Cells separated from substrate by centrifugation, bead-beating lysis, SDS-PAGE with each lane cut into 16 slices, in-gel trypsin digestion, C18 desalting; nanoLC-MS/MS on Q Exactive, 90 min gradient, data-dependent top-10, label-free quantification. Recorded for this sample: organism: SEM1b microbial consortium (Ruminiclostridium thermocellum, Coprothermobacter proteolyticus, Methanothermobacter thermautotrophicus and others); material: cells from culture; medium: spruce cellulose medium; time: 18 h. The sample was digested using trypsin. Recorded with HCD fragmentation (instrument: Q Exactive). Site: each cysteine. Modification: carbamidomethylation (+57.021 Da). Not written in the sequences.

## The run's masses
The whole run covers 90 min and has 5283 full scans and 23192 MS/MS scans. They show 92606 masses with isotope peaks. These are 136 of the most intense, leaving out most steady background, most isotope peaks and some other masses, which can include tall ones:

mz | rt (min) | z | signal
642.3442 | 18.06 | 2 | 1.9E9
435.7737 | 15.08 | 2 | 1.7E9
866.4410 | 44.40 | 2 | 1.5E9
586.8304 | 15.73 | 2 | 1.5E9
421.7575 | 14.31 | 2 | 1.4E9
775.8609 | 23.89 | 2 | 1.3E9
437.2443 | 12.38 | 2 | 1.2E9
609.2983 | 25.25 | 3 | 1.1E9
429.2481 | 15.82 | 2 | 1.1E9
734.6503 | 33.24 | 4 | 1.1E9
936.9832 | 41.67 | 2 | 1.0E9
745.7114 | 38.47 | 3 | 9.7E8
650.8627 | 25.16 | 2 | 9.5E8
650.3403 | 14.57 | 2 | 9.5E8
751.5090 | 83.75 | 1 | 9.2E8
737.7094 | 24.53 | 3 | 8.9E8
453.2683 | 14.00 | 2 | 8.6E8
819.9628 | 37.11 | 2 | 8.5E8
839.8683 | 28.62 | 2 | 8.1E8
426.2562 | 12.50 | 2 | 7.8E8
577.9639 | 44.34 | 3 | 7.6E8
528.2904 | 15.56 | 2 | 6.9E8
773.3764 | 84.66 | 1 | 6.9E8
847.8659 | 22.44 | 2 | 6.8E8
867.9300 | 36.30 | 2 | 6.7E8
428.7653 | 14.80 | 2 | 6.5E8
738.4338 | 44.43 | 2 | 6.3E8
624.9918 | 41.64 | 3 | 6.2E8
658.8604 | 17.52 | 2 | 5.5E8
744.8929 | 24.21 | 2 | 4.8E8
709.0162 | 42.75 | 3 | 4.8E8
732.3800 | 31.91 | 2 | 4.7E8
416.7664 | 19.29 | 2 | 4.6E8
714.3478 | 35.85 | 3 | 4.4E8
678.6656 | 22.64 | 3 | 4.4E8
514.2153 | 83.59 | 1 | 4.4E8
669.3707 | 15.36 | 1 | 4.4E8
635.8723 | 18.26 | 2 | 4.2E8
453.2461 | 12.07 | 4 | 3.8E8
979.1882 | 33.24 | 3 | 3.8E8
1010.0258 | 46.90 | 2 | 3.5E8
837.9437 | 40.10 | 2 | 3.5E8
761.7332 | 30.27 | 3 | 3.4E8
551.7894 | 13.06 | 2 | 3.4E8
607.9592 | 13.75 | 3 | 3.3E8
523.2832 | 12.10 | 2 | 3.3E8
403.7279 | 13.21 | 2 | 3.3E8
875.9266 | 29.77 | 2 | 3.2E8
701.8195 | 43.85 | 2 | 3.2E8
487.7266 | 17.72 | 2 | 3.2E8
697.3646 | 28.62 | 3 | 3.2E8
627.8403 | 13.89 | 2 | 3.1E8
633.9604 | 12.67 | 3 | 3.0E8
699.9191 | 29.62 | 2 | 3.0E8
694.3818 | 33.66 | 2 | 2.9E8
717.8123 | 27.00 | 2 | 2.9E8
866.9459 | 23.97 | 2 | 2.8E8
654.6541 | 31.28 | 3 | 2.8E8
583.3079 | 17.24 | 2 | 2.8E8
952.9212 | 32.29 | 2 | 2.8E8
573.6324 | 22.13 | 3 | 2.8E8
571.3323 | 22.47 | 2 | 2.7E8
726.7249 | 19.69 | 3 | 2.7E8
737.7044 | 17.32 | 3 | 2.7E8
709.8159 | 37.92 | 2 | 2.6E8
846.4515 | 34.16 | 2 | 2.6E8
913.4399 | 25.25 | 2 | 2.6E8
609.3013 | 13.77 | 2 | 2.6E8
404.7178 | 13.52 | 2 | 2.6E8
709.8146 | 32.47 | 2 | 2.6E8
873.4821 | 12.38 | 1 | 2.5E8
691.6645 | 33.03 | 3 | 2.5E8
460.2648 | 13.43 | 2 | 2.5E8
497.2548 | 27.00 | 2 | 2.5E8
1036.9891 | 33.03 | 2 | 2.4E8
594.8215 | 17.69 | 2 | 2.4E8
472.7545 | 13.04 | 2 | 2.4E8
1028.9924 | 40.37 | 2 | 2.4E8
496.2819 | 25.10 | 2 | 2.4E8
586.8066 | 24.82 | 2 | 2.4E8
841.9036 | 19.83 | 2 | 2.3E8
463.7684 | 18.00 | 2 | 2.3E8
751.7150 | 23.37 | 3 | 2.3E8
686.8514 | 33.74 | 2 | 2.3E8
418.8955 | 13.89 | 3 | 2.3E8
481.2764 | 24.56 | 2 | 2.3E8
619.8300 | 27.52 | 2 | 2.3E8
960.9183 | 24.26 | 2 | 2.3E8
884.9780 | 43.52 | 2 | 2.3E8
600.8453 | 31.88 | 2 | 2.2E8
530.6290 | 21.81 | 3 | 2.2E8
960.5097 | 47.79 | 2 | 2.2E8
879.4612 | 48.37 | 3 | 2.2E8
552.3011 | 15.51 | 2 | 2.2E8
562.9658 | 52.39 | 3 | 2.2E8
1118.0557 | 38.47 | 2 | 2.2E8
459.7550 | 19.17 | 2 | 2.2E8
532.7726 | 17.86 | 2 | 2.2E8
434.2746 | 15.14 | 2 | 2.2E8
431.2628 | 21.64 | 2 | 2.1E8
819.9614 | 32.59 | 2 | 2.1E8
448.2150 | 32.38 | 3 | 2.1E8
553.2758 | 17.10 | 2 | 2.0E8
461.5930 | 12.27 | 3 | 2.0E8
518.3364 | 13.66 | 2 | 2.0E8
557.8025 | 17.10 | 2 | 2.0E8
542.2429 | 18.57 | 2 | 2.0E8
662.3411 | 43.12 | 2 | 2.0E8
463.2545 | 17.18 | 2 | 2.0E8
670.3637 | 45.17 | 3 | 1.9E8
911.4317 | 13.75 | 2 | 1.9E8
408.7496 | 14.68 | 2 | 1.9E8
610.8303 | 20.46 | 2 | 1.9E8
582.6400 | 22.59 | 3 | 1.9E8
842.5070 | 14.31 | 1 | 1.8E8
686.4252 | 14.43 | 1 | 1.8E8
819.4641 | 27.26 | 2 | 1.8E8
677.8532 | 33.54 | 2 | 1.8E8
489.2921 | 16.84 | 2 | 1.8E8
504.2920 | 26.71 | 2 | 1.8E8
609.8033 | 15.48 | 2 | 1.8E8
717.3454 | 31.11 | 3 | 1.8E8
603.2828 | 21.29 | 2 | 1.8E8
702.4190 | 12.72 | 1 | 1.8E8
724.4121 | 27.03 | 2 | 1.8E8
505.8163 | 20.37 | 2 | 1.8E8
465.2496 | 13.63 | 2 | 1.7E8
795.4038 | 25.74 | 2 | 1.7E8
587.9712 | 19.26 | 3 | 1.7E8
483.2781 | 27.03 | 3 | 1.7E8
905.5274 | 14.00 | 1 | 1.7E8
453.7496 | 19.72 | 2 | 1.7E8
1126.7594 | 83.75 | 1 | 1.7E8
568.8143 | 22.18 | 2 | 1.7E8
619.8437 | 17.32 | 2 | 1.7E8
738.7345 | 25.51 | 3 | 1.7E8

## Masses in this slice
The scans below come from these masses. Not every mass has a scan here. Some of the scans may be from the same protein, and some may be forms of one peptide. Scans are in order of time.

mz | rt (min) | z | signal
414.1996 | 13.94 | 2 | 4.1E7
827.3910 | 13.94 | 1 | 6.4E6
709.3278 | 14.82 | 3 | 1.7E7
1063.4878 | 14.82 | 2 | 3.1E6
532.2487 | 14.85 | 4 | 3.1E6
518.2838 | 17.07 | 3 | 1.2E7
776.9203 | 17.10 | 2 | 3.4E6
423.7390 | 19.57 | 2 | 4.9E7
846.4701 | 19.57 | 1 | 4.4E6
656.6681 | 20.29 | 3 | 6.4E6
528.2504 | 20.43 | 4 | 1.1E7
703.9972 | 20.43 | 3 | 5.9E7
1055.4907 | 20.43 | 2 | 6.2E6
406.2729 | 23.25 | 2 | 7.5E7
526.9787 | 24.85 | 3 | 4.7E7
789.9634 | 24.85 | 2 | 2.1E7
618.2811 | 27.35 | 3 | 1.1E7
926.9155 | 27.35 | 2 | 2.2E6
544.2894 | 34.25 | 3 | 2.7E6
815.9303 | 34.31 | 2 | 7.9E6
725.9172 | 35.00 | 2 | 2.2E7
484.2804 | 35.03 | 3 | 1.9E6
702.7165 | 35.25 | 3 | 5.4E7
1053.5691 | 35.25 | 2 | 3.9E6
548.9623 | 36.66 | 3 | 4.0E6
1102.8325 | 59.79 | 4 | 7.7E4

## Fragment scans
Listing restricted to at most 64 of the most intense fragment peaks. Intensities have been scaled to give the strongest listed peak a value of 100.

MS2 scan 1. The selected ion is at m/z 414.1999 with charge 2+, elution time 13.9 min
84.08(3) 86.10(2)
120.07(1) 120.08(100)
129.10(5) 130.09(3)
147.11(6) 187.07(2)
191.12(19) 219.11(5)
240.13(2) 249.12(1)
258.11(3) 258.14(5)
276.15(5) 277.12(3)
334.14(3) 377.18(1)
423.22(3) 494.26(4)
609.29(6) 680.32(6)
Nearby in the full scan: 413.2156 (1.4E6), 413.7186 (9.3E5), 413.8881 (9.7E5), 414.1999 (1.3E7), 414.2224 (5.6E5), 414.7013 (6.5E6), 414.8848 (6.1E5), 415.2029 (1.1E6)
ID: FADAFEK
Assignment confidence: secure
Protein: V-type ATP synthase beta chain (atpB, A3DHP1, Acetivibrio thermocellus)
Labelled peaks: 84.08: Imm-K-NH3 | 120.08: Imm-F | 129.10: y1-H2O | 130.09: y1-NH3 | 147.11: y1 | 187.07: internal AD | 191.12: a2 | 219.11: b2 | 249.12: internal FE-CO | 258.11: internal ADA | 258.14: y2-H2O | 276.15: y2 | 277.12: internal FE | 334.14: b3 | 423.22: y3 | 494.26: y4 | 609.29: y5 | 680.32: y6

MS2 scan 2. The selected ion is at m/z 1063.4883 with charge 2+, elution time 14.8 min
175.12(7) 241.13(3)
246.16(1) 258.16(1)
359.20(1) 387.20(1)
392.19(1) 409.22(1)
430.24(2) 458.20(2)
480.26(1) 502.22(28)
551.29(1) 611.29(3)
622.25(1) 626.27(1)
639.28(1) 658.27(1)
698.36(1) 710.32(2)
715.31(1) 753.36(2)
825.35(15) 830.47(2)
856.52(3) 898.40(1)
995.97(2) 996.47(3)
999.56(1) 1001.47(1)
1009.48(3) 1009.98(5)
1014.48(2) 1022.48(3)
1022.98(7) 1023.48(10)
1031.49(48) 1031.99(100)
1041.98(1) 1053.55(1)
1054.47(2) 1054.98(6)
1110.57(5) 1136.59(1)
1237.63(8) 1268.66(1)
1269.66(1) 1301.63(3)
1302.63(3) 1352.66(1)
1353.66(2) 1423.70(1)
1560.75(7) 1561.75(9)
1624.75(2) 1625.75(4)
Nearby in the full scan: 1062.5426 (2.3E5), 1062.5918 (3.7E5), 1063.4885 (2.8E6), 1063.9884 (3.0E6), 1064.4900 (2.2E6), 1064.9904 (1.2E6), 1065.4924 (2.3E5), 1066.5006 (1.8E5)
ID: TREDHADTM[Oxidation]NQLFAAYAR
Assignment confidence: secure
Protein: V-type ATP synthase beta chain (atpB, A3DHP1, Acetivibrio thermocellus)
Labelled peaks: 175.12: y1 | 241.13: b2-NH3 | 246.16: y2 | 258.16: b2 | 359.20: a3 | 387.20: b3 | 392.19: y3-NH3 | 409.22: y3 | 480.26: y4 | 502.22: b4 | 551.29: y5 | 611.29: a5 | 622.25: b5-NH3 | 639.28: b5 | 658.27: b11 2+ | 698.36: y6 | 710.32: b6 | 825.35: b7 | 1031.49: precursor-CH4SO 2+ | 1031.99: precursor-CH4SO 2+ iso1 | 1053.55: y9 | 1054.98: precursor-NH3 2+ | 1136.59: y10-CH4SO | 1237.63: y11-CH4SO | 1301.63: y11 | 1302.63: y11 iso1 | 1352.66: y12-CH4SO | 1353.66: y12-CH4SO iso1 | 1560.75: y14-CH4SO | 1561.75: y14-CH4SO iso1 | 1624.75: y14 | 1625.75: y14 iso1

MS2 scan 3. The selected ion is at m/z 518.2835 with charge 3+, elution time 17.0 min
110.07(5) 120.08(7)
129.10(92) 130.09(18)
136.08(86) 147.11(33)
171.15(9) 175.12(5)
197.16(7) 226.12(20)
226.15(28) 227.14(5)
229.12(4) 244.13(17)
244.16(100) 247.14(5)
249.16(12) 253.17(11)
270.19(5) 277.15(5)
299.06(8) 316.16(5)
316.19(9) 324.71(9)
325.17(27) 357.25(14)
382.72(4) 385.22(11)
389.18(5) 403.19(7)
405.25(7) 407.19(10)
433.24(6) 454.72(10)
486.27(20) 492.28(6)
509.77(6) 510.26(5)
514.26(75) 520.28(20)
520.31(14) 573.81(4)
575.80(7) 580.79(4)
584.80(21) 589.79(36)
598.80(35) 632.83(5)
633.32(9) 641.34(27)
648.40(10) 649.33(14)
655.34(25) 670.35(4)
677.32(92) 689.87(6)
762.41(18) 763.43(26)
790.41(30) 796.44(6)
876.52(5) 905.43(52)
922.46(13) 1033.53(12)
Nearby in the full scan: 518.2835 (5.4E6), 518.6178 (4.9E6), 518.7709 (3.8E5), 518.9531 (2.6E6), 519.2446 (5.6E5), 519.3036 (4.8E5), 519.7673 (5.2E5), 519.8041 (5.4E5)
ID: IRDEYLDKYLPK
Assignment confidence: secure
Protein: V-type ATP synthase beta chain (atpB, A3DHP1, Acetivibrio thermocellus)
Labelled peaks: 129.10: y1-H2O | 130.09: y1-NH3 | 136.08: Imm-Y | 147.11: y1 | 226.15: y2-H2O | 227.14: y2-NH3 | 229.12: internal LD | 244.13: internal DK | 244.16: y2 | 249.16: internal YL-CO | 253.17: b2-NH3 | 270.19: b2 | 277.15: internal YL | 316.19: y5-NH3 2+ | 324.71: y5 2+ | 357.25: y3 | 385.22: b3 | 405.25: internal KYL | 407.19: internal DKY | 486.27: a4 | 514.26: b4 | 520.28: internal YLDK | 520.31: y4 | 589.79: b9-H2O 2+ | 598.80: b9 2+ | 633.32: y10-H2O 2+ | 648.40: y5 | 649.33: a5 | 655.34: b10 2+ | 677.32: b5 | 762.41: a6 | 763.43: y6 | 790.41: b6 | 876.52: y7 | 905.43: b7 | 1033.53: b8

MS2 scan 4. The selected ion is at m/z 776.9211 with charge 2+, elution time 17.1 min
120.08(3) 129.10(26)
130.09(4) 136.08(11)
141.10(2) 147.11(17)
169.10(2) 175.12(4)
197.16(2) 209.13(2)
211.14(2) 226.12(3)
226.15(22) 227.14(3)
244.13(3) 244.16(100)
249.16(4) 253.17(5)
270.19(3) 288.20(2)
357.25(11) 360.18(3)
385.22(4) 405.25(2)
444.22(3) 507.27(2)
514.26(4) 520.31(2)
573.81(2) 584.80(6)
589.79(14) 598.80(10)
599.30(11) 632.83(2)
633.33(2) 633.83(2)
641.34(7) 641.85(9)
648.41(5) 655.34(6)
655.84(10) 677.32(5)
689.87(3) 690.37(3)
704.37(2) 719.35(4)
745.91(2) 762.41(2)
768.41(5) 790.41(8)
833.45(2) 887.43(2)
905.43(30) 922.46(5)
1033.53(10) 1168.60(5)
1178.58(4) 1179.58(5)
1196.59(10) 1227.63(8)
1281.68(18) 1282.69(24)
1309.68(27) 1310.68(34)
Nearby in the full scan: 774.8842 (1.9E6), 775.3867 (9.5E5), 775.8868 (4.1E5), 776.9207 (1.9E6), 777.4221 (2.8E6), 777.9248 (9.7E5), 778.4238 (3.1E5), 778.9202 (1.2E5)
Same neutral mass as scan 3, in a different charge state and at about the same time. The peaks in common include scan 3's b8, b9 2+, b10 2+, y1, y2, y3, y4 and y5.
ID: IRDEYLDKYLPK
Assignment confidence: secure
Protein: V-type ATP synthase beta chain (atpB, A3DHP1, Acetivibrio thermocellus)
Labelled peaks: 129.10: y1-H2O | 130.09: y1-NH3 | 136.08: Imm-Y | 147.11: y1 | 211.14: internal LP | 226.15: y2-H2O | 227.14: y2-NH3 | 244.13: internal DK | 244.16: y2 | 253.17: b2-NH3 | 270.19: b2 | 357.25: y3 | 385.22: b3 | 405.25: internal KYL | 514.26: b4 | 520.31: y4 | 589.79: b9-H2O 2+ | 598.80: b9 2+ | 599.30: b9 2+ iso1 | 633.33: y10-H2O 2+ | 633.83: y10-H2O 2+ iso1 | 648.41: y5 | 655.34: b10 2+ | 655.84: b10 2+ iso1 | 677.32: b5 | 762.41: a6 | 768.41: precursor-NH3 2+ | 790.41: b6 | 887.43: b7-H2O | 905.43: b7 | 1033.53: b8 | 1168.60: a9 | 1178.58: b9-H2O | 1179.58: b9-H2O iso1 | 1196.59: b9 | 1281.68: a10 | 1282.69: a10 iso1 | 1309.68: b10 | 1310.68: b10 iso1

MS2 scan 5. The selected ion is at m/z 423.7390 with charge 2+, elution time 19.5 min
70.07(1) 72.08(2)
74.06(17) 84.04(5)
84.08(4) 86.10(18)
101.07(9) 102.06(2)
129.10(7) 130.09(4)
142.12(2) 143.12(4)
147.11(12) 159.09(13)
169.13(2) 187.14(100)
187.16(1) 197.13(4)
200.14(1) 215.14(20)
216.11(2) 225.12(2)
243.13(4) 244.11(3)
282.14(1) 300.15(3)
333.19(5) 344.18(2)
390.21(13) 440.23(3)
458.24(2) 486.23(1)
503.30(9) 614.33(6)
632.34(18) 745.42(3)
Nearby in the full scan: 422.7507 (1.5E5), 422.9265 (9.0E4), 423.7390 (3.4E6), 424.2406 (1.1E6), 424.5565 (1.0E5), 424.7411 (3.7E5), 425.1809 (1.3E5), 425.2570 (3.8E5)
ID: TLEIGWK
Assignment confidence: secure
Protein: V-type ATP synthase beta chain (atpB, A3DHP1, Acetivibrio thermocellus)
Labelled peaks: 74.06: a1 | 84.04: Imm-E-H2O | 84.08: Imm-K-NH3 | 86.10: Imm-L/I | 102.06: Imm-E | 129.10: y1-H2O | 130.09: y1-NH3 | 147.11: y1 | 159.09: Imm-W | 187.14: a2 | 197.13: b2-H2O | 215.14: b2 | 216.11: internal GW-CO | 225.12: internal LE-H2O | 243.13: internal LE | 244.11: internal GW | 282.14: internal EIG-H2O | 300.15: internal EIG | 333.19: y2 | 344.18: b3 | 390.21: y3 | 486.23: internal EIGW | 503.30: y4 | 614.33: y5-H2O | 632.34: y5 | 745.42: y6

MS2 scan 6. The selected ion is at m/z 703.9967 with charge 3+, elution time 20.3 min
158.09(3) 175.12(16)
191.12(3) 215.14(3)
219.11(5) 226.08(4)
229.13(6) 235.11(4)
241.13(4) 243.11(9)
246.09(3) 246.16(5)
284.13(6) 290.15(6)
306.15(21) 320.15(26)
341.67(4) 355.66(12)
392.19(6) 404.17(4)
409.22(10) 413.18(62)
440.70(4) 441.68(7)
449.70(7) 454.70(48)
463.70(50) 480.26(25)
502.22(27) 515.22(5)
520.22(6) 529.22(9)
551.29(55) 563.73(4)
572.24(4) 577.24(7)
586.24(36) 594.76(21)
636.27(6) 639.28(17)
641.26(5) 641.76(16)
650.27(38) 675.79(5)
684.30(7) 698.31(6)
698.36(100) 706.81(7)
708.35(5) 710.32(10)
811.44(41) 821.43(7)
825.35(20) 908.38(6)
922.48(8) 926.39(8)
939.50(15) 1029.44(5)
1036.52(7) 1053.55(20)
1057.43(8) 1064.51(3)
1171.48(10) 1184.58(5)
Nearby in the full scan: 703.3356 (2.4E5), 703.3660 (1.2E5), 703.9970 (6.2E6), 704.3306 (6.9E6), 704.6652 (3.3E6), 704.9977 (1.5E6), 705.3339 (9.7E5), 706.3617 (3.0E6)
Relative to scan 2, the neutral mass is about 15.99 Da lighter. The peaks in common include that scan's b7, y1, y2, y3, y4, y5, y6 and y9. Moved by the same mass, divided by the ion's charge: that scan's b11 2+ to 650.27.
ID: TREDHADTMNQLFAAYAR
Assignment confidence: secure
Protein: V-type ATP synthase beta chain (atpB, A3DHP1, Acetivibrio thermocellus)
Labelled peaks: 158.09: y1-NH3 | 175.12: y1 | 191.12: internal FA-CO | 219.11: internal FA | 229.13: y2-NH3 | 235.11: internal AY | 241.13: b2-NH3 | 243.11: internal NQ | 246.09: internal MN | 246.16: y2 | 290.15: internal FAA | 320.15: b5 2+ | 355.66: b6 2+ | 392.19: y3-NH3 | 404.17: b7-H2O 2+ | 409.22: y3 | 413.18: b7 2+ | 454.70: b8-H2O 2+ | 463.70: b8 2+ | 480.26: y4 | 502.22: b4 | 520.22: b9-H2O 2+ | 529.22: b9 2+ | 551.29: y5 | 577.24: b10-H2O 2+ | 586.24: b10 2+ | 639.28: b5 | 641.26: b11-H2O 2+ | 641.76: b11-NH3 2+ | 650.27: b11 2+ | 698.36: y6 | 706.81: b12 2+ | 710.32: b6 | 811.44: y7 | 825.35: b7 | 908.38: b8-H2O | 922.48: y8-NH3 | 926.39: b8 | 939.50: y8 | 1029.44: a9 | 1036.52: y9-NH3 | 1053.55: y9 | 1057.43: b9 | 1171.48: b10 | 1184.58: y10

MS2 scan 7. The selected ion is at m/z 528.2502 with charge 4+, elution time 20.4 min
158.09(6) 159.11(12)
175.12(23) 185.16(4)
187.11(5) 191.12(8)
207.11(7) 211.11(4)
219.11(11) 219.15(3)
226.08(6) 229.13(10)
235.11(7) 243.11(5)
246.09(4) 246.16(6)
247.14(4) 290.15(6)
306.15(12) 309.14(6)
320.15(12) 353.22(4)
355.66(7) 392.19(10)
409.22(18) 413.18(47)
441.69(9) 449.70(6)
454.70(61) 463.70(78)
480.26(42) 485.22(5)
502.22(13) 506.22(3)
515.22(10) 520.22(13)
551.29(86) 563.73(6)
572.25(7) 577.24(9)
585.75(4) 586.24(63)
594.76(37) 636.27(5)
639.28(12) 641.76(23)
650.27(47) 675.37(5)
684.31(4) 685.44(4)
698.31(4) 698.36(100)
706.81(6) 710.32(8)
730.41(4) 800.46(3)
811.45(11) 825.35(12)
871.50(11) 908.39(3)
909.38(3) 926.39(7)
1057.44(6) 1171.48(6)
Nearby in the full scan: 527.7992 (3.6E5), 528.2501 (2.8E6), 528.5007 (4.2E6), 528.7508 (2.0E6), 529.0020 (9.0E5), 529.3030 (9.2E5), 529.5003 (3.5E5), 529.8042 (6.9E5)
The same neutral mass as scan 6, at another charge and at about the same time. Recurring here: scan 6's b12 2+, y1, y2, y3, y4, y5, y6 and y7.
ID: TREDHADTMNQLFAAYAR
Assignment confidence: secure
Protein: V-type ATP synthase beta chain (atpB, A3DHP1, Acetivibrio thermocellus)
Labelled peaks: 158.09: y1-NH3 | 175.12: y1 | 191.12: internal FA-CO | 207.11: internal AY-CO | 219.11: internal FA | 229.13: y2-NH3 | 235.11: internal AY | 243.11: internal NQ | 246.09: internal MN | 246.16: y2 | 290.15: internal FAA | 306.15: internal AAY | 320.15: b5 2+ | 355.66: b6 2+ | 392.19: y3-NH3 | 409.22: y3 | 413.18: b7 2+ | 454.70: b8-H2O 2+ | 463.70: b8 2+ | 480.26: y4 | 502.22: b4 | 520.22: b9-H2O 2+ | 551.29: y5 | 577.24: b10-H2O 2+ | 586.24: b10 2+ | 639.28: b5 | 641.76: b11-NH3 2+ | 650.27: b11 2+ | 698.36: y6 | 706.81: b12 2+ | 710.32: b6 | 811.45: y7 | 825.35: b7 | 908.39: b8-H2O | 926.39: b8 | 1057.44: b9 | 1171.48: b10

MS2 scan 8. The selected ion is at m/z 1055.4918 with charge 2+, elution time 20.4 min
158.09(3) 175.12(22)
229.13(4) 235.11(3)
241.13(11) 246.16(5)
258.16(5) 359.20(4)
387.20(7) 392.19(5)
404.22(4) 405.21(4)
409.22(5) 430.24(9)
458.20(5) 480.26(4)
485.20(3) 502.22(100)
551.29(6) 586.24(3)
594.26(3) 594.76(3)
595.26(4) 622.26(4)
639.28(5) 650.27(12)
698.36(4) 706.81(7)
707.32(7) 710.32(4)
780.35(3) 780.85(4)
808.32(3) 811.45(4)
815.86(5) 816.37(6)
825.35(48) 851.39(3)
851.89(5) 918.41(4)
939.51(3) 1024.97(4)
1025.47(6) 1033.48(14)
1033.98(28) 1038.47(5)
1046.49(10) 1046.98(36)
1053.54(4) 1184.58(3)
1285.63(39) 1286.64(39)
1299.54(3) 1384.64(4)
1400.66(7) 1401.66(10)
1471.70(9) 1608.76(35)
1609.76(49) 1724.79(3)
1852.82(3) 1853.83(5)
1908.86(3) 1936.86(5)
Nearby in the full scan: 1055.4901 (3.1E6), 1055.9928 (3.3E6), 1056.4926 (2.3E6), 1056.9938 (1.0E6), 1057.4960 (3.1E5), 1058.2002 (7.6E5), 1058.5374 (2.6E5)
Same neutral mass as scan 6, at another charge and at about the same time. Recurring here: that scan's y3, y4, y5, y6, y7, y8, y9 and y10.
ID: TREDHADTMNQLFAAYAR
Assignment confidence: secure
Protein: V-type ATP synthase beta chain (atpB, A3DHP1, Acetivibrio thermocellus)
Labelled peaks: 158.09: y1-NH3 | 175.12: y1 | 229.13: y2-NH3 | 235.11: internal AY | 241.13: b2-NH3 | 246.16: y2 | 258.16: b2 | 359.20: a3 | 387.20: b3 | 392.19: y3-NH3 | 409.22: y3 | 480.26: y4 | 485.20: b4-NH3 | 502.22: b4 | 551.29: y5 | 586.24: b10 2+ | 622.26: b5-NH3 | 639.28: b5 | 650.27: b11 2+ | 698.36: y6 | 706.81: b12 2+ | 707.32: b12 2+ iso1 | 710.32: b6 | 780.35: b13 2+ | 780.85: b13 2+ iso1 | 808.32: b7-NH3 | 811.45: y7 | 815.86: b14 2+ | 816.37: b14 2+ iso1 | 825.35: b7 | 851.39: b15 2+ | 851.89: b15 2+ iso1 | 939.51: y8 | 1046.49: precursor-H2O 2+ | 1046.98: precursor-NH3 2+ | 1053.54: y9 | 1184.58: y10 | 1285.63: y11 | 1286.64: y11 iso1 | 1299.54: b11 | 1400.66: y12 | 1401.66: y12 iso1 | 1471.70: y13 | 1608.76: y14 | 1609.76: y14 iso1 | 1852.82: y16 | 1853.83: y16 iso1

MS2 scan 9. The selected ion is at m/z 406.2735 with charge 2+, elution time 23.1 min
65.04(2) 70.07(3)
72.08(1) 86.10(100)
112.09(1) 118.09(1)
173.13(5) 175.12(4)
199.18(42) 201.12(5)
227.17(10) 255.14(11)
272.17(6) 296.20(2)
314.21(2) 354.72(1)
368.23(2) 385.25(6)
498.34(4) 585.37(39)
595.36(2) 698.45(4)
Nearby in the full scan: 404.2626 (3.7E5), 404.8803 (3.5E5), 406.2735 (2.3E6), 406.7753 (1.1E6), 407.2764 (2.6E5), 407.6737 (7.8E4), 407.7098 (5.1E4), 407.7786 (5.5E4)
ID: LLSILPR
Assignment confidence: uncertain
Alternative assignments: LLSLLPR, uncertain
Leucine and isoleucine cannot be told apart here.
Protein: V-type ATP synthase beta chain (atpB, A3DHP1, Acetivibrio thermocellus)
Labelled peaks for the leading candidate: 70.07: Imm-P | 86.10: Imm-L/I | 112.09: Imm-R-NH3 | 173.13: internal LS-CO | 175.12: y1 | 199.18: a2 | 201.12: internal LS | 227.17: b2 | 255.14: y2-NH3 | 272.17: y2 | 296.20: b3-H2O | 314.21: b3 | 368.23: y3-NH3 | 385.25: y3 | 498.34: y4 | 585.37: y5 | 698.45: y6

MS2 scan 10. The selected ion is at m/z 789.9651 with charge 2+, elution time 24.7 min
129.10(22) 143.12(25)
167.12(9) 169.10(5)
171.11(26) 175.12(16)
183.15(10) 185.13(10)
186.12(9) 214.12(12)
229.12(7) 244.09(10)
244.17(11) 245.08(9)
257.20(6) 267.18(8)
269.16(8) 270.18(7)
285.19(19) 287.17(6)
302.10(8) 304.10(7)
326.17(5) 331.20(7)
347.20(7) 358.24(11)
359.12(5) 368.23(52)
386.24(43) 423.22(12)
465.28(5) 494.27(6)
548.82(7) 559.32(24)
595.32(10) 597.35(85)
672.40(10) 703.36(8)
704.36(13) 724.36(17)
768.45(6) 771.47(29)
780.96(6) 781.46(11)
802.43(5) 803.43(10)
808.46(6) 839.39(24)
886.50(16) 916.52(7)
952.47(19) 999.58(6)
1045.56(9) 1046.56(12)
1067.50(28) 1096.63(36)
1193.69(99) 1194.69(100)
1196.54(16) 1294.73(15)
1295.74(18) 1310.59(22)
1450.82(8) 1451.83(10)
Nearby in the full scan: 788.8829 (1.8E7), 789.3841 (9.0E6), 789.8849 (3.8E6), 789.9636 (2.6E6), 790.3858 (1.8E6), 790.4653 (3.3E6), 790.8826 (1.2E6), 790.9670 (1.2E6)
ID: KGVTPPIDVLPSLSR
Assignment confidence: secure
Protein: V-type ATP synthase beta chain (atpB, A3DHP1, Acetivibrio thermocellus)
Labelled peaks: 169.10: b2-NH3 | 175.12: y1 | 186.12: b2 | 229.12: internal ID | 257.20: a3 | 267.18: b3-H2O | 285.19: b3 | 326.17: internal PID | 358.24: a4 | 368.23: b4-H2O | 386.24: b4 | 423.22: internal PPID | 465.28: b5-H2O | 548.82: y10 2+ | 559.32: y5 | 597.35: y11 2+ | 672.40: y6 | 771.47: y7 | 780.96: precursor-H2O 2+ | 808.46: b8 | 886.50: y8 | 999.58: y9 | 1096.63: y10 | 1193.69: y11 | 1194.69: y11 iso1 | 1294.73: y12 | 1295.74: y12 iso1 | 1450.82: y14 | 1451.83: y14 iso1

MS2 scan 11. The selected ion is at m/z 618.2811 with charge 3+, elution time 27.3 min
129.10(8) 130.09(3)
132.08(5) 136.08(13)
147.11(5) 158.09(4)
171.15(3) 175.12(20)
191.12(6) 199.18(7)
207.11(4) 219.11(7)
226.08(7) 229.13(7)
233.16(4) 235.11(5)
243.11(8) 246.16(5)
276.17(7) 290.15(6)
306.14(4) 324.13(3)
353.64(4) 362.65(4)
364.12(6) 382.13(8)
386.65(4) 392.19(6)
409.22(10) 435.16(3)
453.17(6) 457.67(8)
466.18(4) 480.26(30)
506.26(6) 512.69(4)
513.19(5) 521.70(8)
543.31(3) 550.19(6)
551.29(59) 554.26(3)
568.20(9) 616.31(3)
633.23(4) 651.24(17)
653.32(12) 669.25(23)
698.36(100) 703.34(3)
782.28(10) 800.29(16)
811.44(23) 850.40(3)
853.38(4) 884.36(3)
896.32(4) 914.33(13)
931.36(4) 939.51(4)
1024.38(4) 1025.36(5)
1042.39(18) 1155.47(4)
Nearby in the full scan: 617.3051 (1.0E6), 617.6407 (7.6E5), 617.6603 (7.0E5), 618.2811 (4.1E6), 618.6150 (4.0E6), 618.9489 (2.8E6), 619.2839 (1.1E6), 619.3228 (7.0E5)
Relative to scan 6, the neutral mass is about 257.15 Da lighter. Recurring here: that scan's y1, y2, y3, y4, y5, y6, y7 and y8. Moved by the same mass: that scan's b5 to 382.13 (b3 here), b6 to 453.17 (b4 here), b7 to 568.20 (b5 here), b8 to 669.25 (b6 here), b9 to 800.29 (b7 here).
ID: EDHADTMNQLFAAYAR
Assignment confidence: secure
Protein: V-type ATP synthase beta chain (atpB, A3DHP1, Acetivibrio thermocellus)
Labelled peaks: 136.08: Imm-Y | 158.09: y1-NH3 | 175.12: y1 | 191.12: internal FA-CO | 207.11: internal AY-CO | 219.11: internal FA | 229.13: y2-NH3 | 235.11: internal AY | 243.11: internal NQ | 246.16: y2 | 290.15: internal FAA | 306.14: internal AAY | 324.13: internal DHA | 364.12: b3-H2O | 382.13: b3 | 392.19: y3-NH3 | 409.22: y3 | 435.16: b4-H2O | 453.17: b4 | 457.67: b8 2+ | 480.26: y4 | 512.69: b9-H2O 2+ | 513.19: b9-NH3 2+ | 521.70: b9 2+ | 550.19: b5-H2O | 551.29: y5 | 568.20: b5 | 651.24: b6-H2O | 669.25: b6 | 698.36: y6 | 782.28: b7-H2O | 800.29: b7 | 811.44: y7 | 896.32: b8-H2O | 914.33: b8 | 939.51: y8 | 1024.38: b9-H2O | 1025.36: b9-NH3 | 1042.39: b9 | 1155.47: b10

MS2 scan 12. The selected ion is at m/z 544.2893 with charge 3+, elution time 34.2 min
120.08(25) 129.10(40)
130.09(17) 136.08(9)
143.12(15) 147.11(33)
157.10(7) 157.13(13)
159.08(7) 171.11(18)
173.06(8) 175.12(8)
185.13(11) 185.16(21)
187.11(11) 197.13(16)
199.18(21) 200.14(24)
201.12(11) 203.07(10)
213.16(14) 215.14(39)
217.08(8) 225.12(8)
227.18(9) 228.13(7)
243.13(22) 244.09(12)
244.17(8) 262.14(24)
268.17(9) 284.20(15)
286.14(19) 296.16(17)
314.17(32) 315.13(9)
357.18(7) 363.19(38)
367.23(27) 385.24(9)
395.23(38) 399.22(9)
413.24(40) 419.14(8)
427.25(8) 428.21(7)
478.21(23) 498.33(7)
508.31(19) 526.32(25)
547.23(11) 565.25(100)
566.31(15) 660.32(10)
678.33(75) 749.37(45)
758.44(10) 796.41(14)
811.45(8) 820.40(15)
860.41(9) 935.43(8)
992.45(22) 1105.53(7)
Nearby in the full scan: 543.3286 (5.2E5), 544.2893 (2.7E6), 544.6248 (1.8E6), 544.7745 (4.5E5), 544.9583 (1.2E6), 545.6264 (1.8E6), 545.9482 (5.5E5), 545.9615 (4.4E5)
ID: ELAVILGDAALSDTDK
Assignment confidence: secure
Protein: V-type ATP synthase beta chain (atpB, A3DHP1, Acetivibrio thermocellus)
Labelled peaks: 129.10: y1-H2O | 130.09: y1-NH3 | 143.12: internal AV-CO | 147.11: y1 | 157.13: internal LA-CO | 171.11: internal AV | 173.06: internal GD | 185.13: internal LA | 185.16: internal VI-CO | 199.18: internal IL-CO | 201.12: internal LS | 203.07: internal SD | 213.16: internal VI | 215.14: a2 | 217.08: internal DT | 225.12: b2-H2O | 227.18: internal IL | 243.13: b2 | 244.09: internal GDA | 262.14: y2 | 284.20: internal LAV | 286.14: internal LGD | 296.16: b3-H2O | 314.17: b3 | 315.13: internal GDAA | 357.18: internal LGDA | 363.19: y3 | 385.24: a4 | 395.23: b4-H2O | 399.22: internal ILGD | 413.24: b4 | 419.14: internal SDTD | 478.21: y4 | 498.33: a5 | 508.31: b5-H2O | 526.32: b5 | 547.23: y5-H2O | 565.25: y5 | 660.32: y6-H2O | 678.33: y6 | 749.37: y7 | 811.45: b8 | 820.40: y8 | 935.43: y9 | 992.45: y10 | 1105.53: y11

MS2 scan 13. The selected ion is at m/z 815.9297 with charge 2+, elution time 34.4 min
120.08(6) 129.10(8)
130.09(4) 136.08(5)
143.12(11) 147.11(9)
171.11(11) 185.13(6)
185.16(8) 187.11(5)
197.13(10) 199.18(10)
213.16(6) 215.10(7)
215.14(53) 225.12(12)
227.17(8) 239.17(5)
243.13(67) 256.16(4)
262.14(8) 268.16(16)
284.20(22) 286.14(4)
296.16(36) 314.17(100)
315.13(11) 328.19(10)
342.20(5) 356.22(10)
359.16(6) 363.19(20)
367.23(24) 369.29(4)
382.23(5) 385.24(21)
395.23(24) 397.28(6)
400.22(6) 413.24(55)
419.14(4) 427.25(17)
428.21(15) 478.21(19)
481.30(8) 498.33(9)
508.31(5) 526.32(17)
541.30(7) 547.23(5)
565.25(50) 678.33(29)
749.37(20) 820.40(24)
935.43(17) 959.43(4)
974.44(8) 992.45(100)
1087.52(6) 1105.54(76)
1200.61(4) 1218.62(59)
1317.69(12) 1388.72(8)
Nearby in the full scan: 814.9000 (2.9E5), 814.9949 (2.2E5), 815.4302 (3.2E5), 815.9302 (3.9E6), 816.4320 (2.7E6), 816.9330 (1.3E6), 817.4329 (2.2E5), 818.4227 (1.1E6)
Same neutral mass as scan 12, in a different charge state and at about the same time. Shared peaks include scan 12's y4, y5, y6, y7, y8, y9, y10 and y11.
ID: ELAVILGDAALSDTDK
Assignment confidence: secure
Protein: V-type ATP synthase beta chain (atpB, A3DHP1, Acetivibrio thermocellus)
Labelled peaks: 129.10: y1-H2O | 130.09: y1-NH3 | 143.12: internal AV-CO | 147.11: y1 | 171.11: internal AV | 185.13: internal LA | 185.16: internal VI-CO | 199.18: internal IL-CO | 213.16: internal VI | 215.14: a2 | 225.12: b2-H2O | 227.17: internal IL | 243.13: b2 | 256.16: internal AAL | 262.14: y2 | 284.20: internal LAV | 286.14: internal LGD | 296.16: b3-H2O | 314.17: b3 | 315.13: internal GDAA | 363.19: y3 | 385.24: a4 | 395.23: b4-H2O | 397.28: internal LAVI | 413.24: b4 | 419.14: internal SDTD | 478.21: y4 | 498.33: a5 | 508.31: b5-H2O | 526.32: b5 | 547.23: y5-H2O | 565.25: y5 | 678.33: y6 | 749.37: y7 | 820.40: y8 | 935.43: y9 | 974.44: y10-H2O | 992.45: y10 | 1087.52: y11-H2O | 1105.54: y11 | 1200.61: y12-H2O | 1218.62: y12 | 1317.69: y13 | 1388.72: y14

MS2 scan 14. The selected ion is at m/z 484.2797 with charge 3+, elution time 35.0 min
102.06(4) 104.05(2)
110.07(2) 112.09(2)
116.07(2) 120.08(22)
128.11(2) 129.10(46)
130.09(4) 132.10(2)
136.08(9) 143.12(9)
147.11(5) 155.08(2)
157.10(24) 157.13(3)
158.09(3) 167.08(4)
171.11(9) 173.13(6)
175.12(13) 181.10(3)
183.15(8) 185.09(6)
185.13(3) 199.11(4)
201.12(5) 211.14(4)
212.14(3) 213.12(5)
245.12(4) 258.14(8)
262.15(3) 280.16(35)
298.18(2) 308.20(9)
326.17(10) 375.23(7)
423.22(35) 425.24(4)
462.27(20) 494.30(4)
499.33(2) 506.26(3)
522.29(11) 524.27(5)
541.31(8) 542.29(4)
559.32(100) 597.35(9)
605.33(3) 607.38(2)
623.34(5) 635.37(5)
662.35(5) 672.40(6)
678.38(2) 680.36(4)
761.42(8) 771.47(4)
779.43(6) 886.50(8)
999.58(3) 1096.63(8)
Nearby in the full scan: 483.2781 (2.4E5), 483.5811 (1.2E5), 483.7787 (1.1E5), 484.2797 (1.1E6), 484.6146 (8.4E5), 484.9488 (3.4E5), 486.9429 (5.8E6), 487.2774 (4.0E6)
Against scan 10, the neutral mass is about 128.10 Da lighter. Recurring here: scan 10's y1, y5, y6, y7, y8, y9, y10 and y11 2+. Shifted by that mass: that scan's b3 to 157.10 (b2 here), b4 to 258.14 (b3 here), b8 to 680.36 (b7 here).
ID: GVTPPIDVLPSLSR
Assignment confidence: secure
Protein: V-type ATP synthase beta chain (atpB, A3DHP1, Acetivibrio thermocellus)
Labelled peaks: 112.09: Imm-R-NH3 | 129.10: a2 | 157.10: b2 | 158.09: y1-NH3 | 167.08: internal PS-H2O | 171.11: internal TP-CO | 173.13: internal VT-CO | 175.12: y1 | 181.10: internal TP-H2O | 183.15: internal PI-CO | 185.09: internal PS | 199.11: internal TP | 201.12: internal VT | 211.14: internal PI | 245.12: y2-NH3 | 258.14: b3 | 262.15: y2 | 280.16: y5 2+ | 298.18: internal VTP | 308.20: internal PPI | 326.17: internal PID | 375.23: y3 | 423.22: internal PPID | 425.24: internal PIDV | 462.27: y4 | 522.29: internal PPIDV | 541.31: y5-H2O | 542.29: y5-NH3 | 559.32: y5 | 597.35: y11 2+ | 635.37: internal PPIDVL | 662.35: b7-H2O | 672.40: y6 | 680.36: b7 | 761.42: b8-H2O | 771.47: y7 | 779.43: b8 | 886.50: y8 | 999.58: y9 | 1096.63: y10

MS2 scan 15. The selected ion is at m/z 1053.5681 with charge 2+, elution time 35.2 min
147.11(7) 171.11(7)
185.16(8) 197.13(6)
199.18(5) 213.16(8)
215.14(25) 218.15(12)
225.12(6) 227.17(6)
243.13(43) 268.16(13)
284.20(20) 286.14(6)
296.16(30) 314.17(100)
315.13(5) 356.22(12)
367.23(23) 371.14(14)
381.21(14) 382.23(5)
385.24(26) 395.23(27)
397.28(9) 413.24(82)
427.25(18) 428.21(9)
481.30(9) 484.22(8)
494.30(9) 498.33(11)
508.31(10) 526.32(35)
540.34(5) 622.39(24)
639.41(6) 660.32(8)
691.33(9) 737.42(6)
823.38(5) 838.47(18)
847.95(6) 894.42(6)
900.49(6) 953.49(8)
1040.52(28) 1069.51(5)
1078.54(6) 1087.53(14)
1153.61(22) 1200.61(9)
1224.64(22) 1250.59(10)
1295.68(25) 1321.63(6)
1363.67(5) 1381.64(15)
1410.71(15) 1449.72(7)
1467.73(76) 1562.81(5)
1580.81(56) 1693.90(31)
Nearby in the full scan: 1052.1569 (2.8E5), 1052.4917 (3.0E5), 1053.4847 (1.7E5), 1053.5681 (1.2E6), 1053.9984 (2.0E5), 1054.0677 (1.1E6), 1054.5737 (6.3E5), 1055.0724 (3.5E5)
Relative to scan 12, the neutral mass is about 475.28 Da heavier. The peaks in common include scan 12's b2, b3, b4, b5 and y1. Moved by the same mass: that scan's y2 to 737.42 (y6 here), y3 to 838.47 (y7 here), y4 to 953.49 (y8 here), y5 to 1040.52 (y9 here), y6 to 1153.61 (y10 here).
ID: ELAVILGDAALSDTDKLYAK
Assignment confidence: secure
Protein: V-type ATP synthase beta chain (atpB, A3DHP1, Acetivibrio thermocellus)
Labelled peaks: 147.11: y1 | 171.11: internal AV | 185.16: internal VI-CO | 199.18: internal IL-CO | 213.16: internal VI | 215.14: a2 | 218.15: y2 | 225.12: b2-H2O | 227.17: internal IL | 243.13: b2 | 284.20: internal LAV | 286.14: internal LGD | 296.16: b3-H2O | 314.17: b3 | 315.13: internal GDAA | 381.21: y3 | 385.24: a4 | 395.23: b4-H2O | 397.28: internal LAVI | 413.24: b4 | 494.30: y4 | 498.33: a5 | 508.31: b5-H2O | 526.32: b5 | 622.39: y5 | 639.41: b6 | 737.42: y6 | 838.47: y7 | 953.49: y8 | 1040.52: y9 | 1153.61: y10 | 1224.64: y11 | 1295.68: y12 | 1410.71: y13 | 1449.72: y14-H2O | 1467.73: y14 | 1562.81: y15-H2O | 1580.81: y15 | 1693.90: y16

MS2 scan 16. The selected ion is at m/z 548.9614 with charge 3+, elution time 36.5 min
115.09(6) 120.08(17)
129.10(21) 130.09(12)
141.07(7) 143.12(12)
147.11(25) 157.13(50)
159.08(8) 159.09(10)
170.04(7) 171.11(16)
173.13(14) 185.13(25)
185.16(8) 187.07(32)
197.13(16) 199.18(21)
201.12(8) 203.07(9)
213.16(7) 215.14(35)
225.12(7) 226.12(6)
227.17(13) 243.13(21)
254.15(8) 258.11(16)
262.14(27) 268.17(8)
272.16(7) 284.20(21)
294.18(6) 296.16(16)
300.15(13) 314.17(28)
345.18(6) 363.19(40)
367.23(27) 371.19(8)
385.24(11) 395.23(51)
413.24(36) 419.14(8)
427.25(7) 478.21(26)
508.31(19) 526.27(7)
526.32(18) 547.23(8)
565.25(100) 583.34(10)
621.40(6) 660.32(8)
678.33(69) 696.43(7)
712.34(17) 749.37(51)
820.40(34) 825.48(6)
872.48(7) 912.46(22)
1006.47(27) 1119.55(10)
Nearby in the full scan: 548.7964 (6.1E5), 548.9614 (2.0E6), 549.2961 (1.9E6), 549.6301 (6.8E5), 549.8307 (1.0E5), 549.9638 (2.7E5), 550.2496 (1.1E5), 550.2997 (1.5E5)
ID: none found

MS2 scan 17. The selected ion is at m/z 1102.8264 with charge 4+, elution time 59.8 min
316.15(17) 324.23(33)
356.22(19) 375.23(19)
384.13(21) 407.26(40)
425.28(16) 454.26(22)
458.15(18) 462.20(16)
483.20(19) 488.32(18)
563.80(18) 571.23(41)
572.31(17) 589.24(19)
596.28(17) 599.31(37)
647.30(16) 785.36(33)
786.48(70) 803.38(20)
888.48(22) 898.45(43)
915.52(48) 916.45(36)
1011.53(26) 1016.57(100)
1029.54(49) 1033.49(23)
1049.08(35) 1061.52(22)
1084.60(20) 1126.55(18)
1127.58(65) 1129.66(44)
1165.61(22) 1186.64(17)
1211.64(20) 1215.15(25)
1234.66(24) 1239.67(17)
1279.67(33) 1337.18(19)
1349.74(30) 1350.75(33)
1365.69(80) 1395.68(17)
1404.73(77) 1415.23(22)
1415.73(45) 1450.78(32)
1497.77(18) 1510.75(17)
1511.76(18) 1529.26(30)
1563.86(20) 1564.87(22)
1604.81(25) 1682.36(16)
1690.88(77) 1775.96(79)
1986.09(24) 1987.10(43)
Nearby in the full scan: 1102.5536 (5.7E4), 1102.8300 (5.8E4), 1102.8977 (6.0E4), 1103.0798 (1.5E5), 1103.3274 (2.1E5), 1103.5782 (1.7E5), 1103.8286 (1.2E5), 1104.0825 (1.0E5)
ID: IDSEGSITLIPILTM[Oxidation]PEDDKTHPIPDLTGYITEGQIILSR
Assignment confidence: probable
Protein: V-type ATP synthase beta chain (atpB, A3DHP1, Acetivibrio thermocellus)
Labelled peaks: 316.15: b3 | 324.23: internal LIP | 375.23: y3 | 425.28: internal TLIP | 488.32: y4 | 571.23: b6-H2O | 572.31: internal PILTM[Oxidation] | 589.24: b6 | 647.30: internal PDLTGY | 785.36: b8-H2O | 786.48: y7 | 803.38: b8 | 888.48: y16 2+ | 898.45: b9-H2O | 915.52: y8 | 916.45: b9 | 1011.53: b10-H2O | 1016.57: y9 | 1029.54: b10 | 1129.66: y10 | 1239.67: b12 | 1349.74: y12 | 1350.75: y12 iso1 | 1365.69: b25 2+ | 1404.73: y25 2+ | 1450.78: y13 | 1563.86: y14 | 1564.87: y14 iso1 | 1775.96: y16 | 1986.09: y18 | 1987.10: y18 iso1

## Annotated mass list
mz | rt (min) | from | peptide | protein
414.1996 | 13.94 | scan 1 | FADAFEK | atpB
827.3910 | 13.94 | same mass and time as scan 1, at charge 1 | FADAFEK | atpB
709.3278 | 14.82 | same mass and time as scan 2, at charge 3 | TREDHADTM[Oxidation]NQLFAAYAR | atpB
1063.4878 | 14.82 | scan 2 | TREDHADTM[Oxidation]NQLFAAYAR | atpB
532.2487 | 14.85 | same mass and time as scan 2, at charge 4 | TREDHADTM[Oxidation]NQLFAAYAR | atpB
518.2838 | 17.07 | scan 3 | IRDEYLDKYLPK | atpB
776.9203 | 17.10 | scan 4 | IRDEYLDKYLPK | atpB
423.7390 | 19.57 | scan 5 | TLEIGWK | atpB
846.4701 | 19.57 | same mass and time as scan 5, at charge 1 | TLEIGWK | atpB
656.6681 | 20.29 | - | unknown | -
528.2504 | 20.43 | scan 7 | TREDHADTMNQLFAAYAR | atpB
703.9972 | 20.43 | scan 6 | TREDHADTMNQLFAAYAR | atpB
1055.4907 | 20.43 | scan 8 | TREDHADTMNQLFAAYAR | atpB
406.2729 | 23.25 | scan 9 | LLSILPR (I or L uncertain) | atpB
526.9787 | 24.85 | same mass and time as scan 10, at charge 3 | KGVTPPIDVLPSLSR | atpB
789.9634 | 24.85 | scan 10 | KGVTPPIDVLPSLSR | atpB
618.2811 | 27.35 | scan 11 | EDHADTMNQLFAAYAR | atpB
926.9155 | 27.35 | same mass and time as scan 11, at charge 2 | EDHADTMNQLFAAYAR | atpB
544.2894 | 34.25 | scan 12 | ELAVILGDAALSDTDK | atpB
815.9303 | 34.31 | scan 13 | ELAVILGDAALSDTDK | atpB
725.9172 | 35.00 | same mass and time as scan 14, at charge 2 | GVTPPIDVLPSLSR | atpB
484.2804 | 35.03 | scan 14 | GVTPPIDVLPSLSR | atpB
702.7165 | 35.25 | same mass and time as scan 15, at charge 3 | ELAVILGDAALSDTDKLYAK | atpB
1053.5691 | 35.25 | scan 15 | ELAVILGDAALSDTDKLYAK | atpB
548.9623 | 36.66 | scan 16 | unknown | -
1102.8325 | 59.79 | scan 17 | IDSEGSITLIPILTM[Oxidation]PEDDKTHPIPDLTGYITEGQIILSR | atpB

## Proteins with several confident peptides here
- Scans 1, 2, 3, 4, 5, 6, 7, 8, 9, 10, 11, 12, 13, 14, 15 and 17: 11 peptides of V-type ATP synthase beta chain (atpB, A3DHP1, Acetivibrio thermocellus). These scans cover residues 292-331, 336-350, 361-378, 384-410, 426-439 and 445-456 of its 460 residues.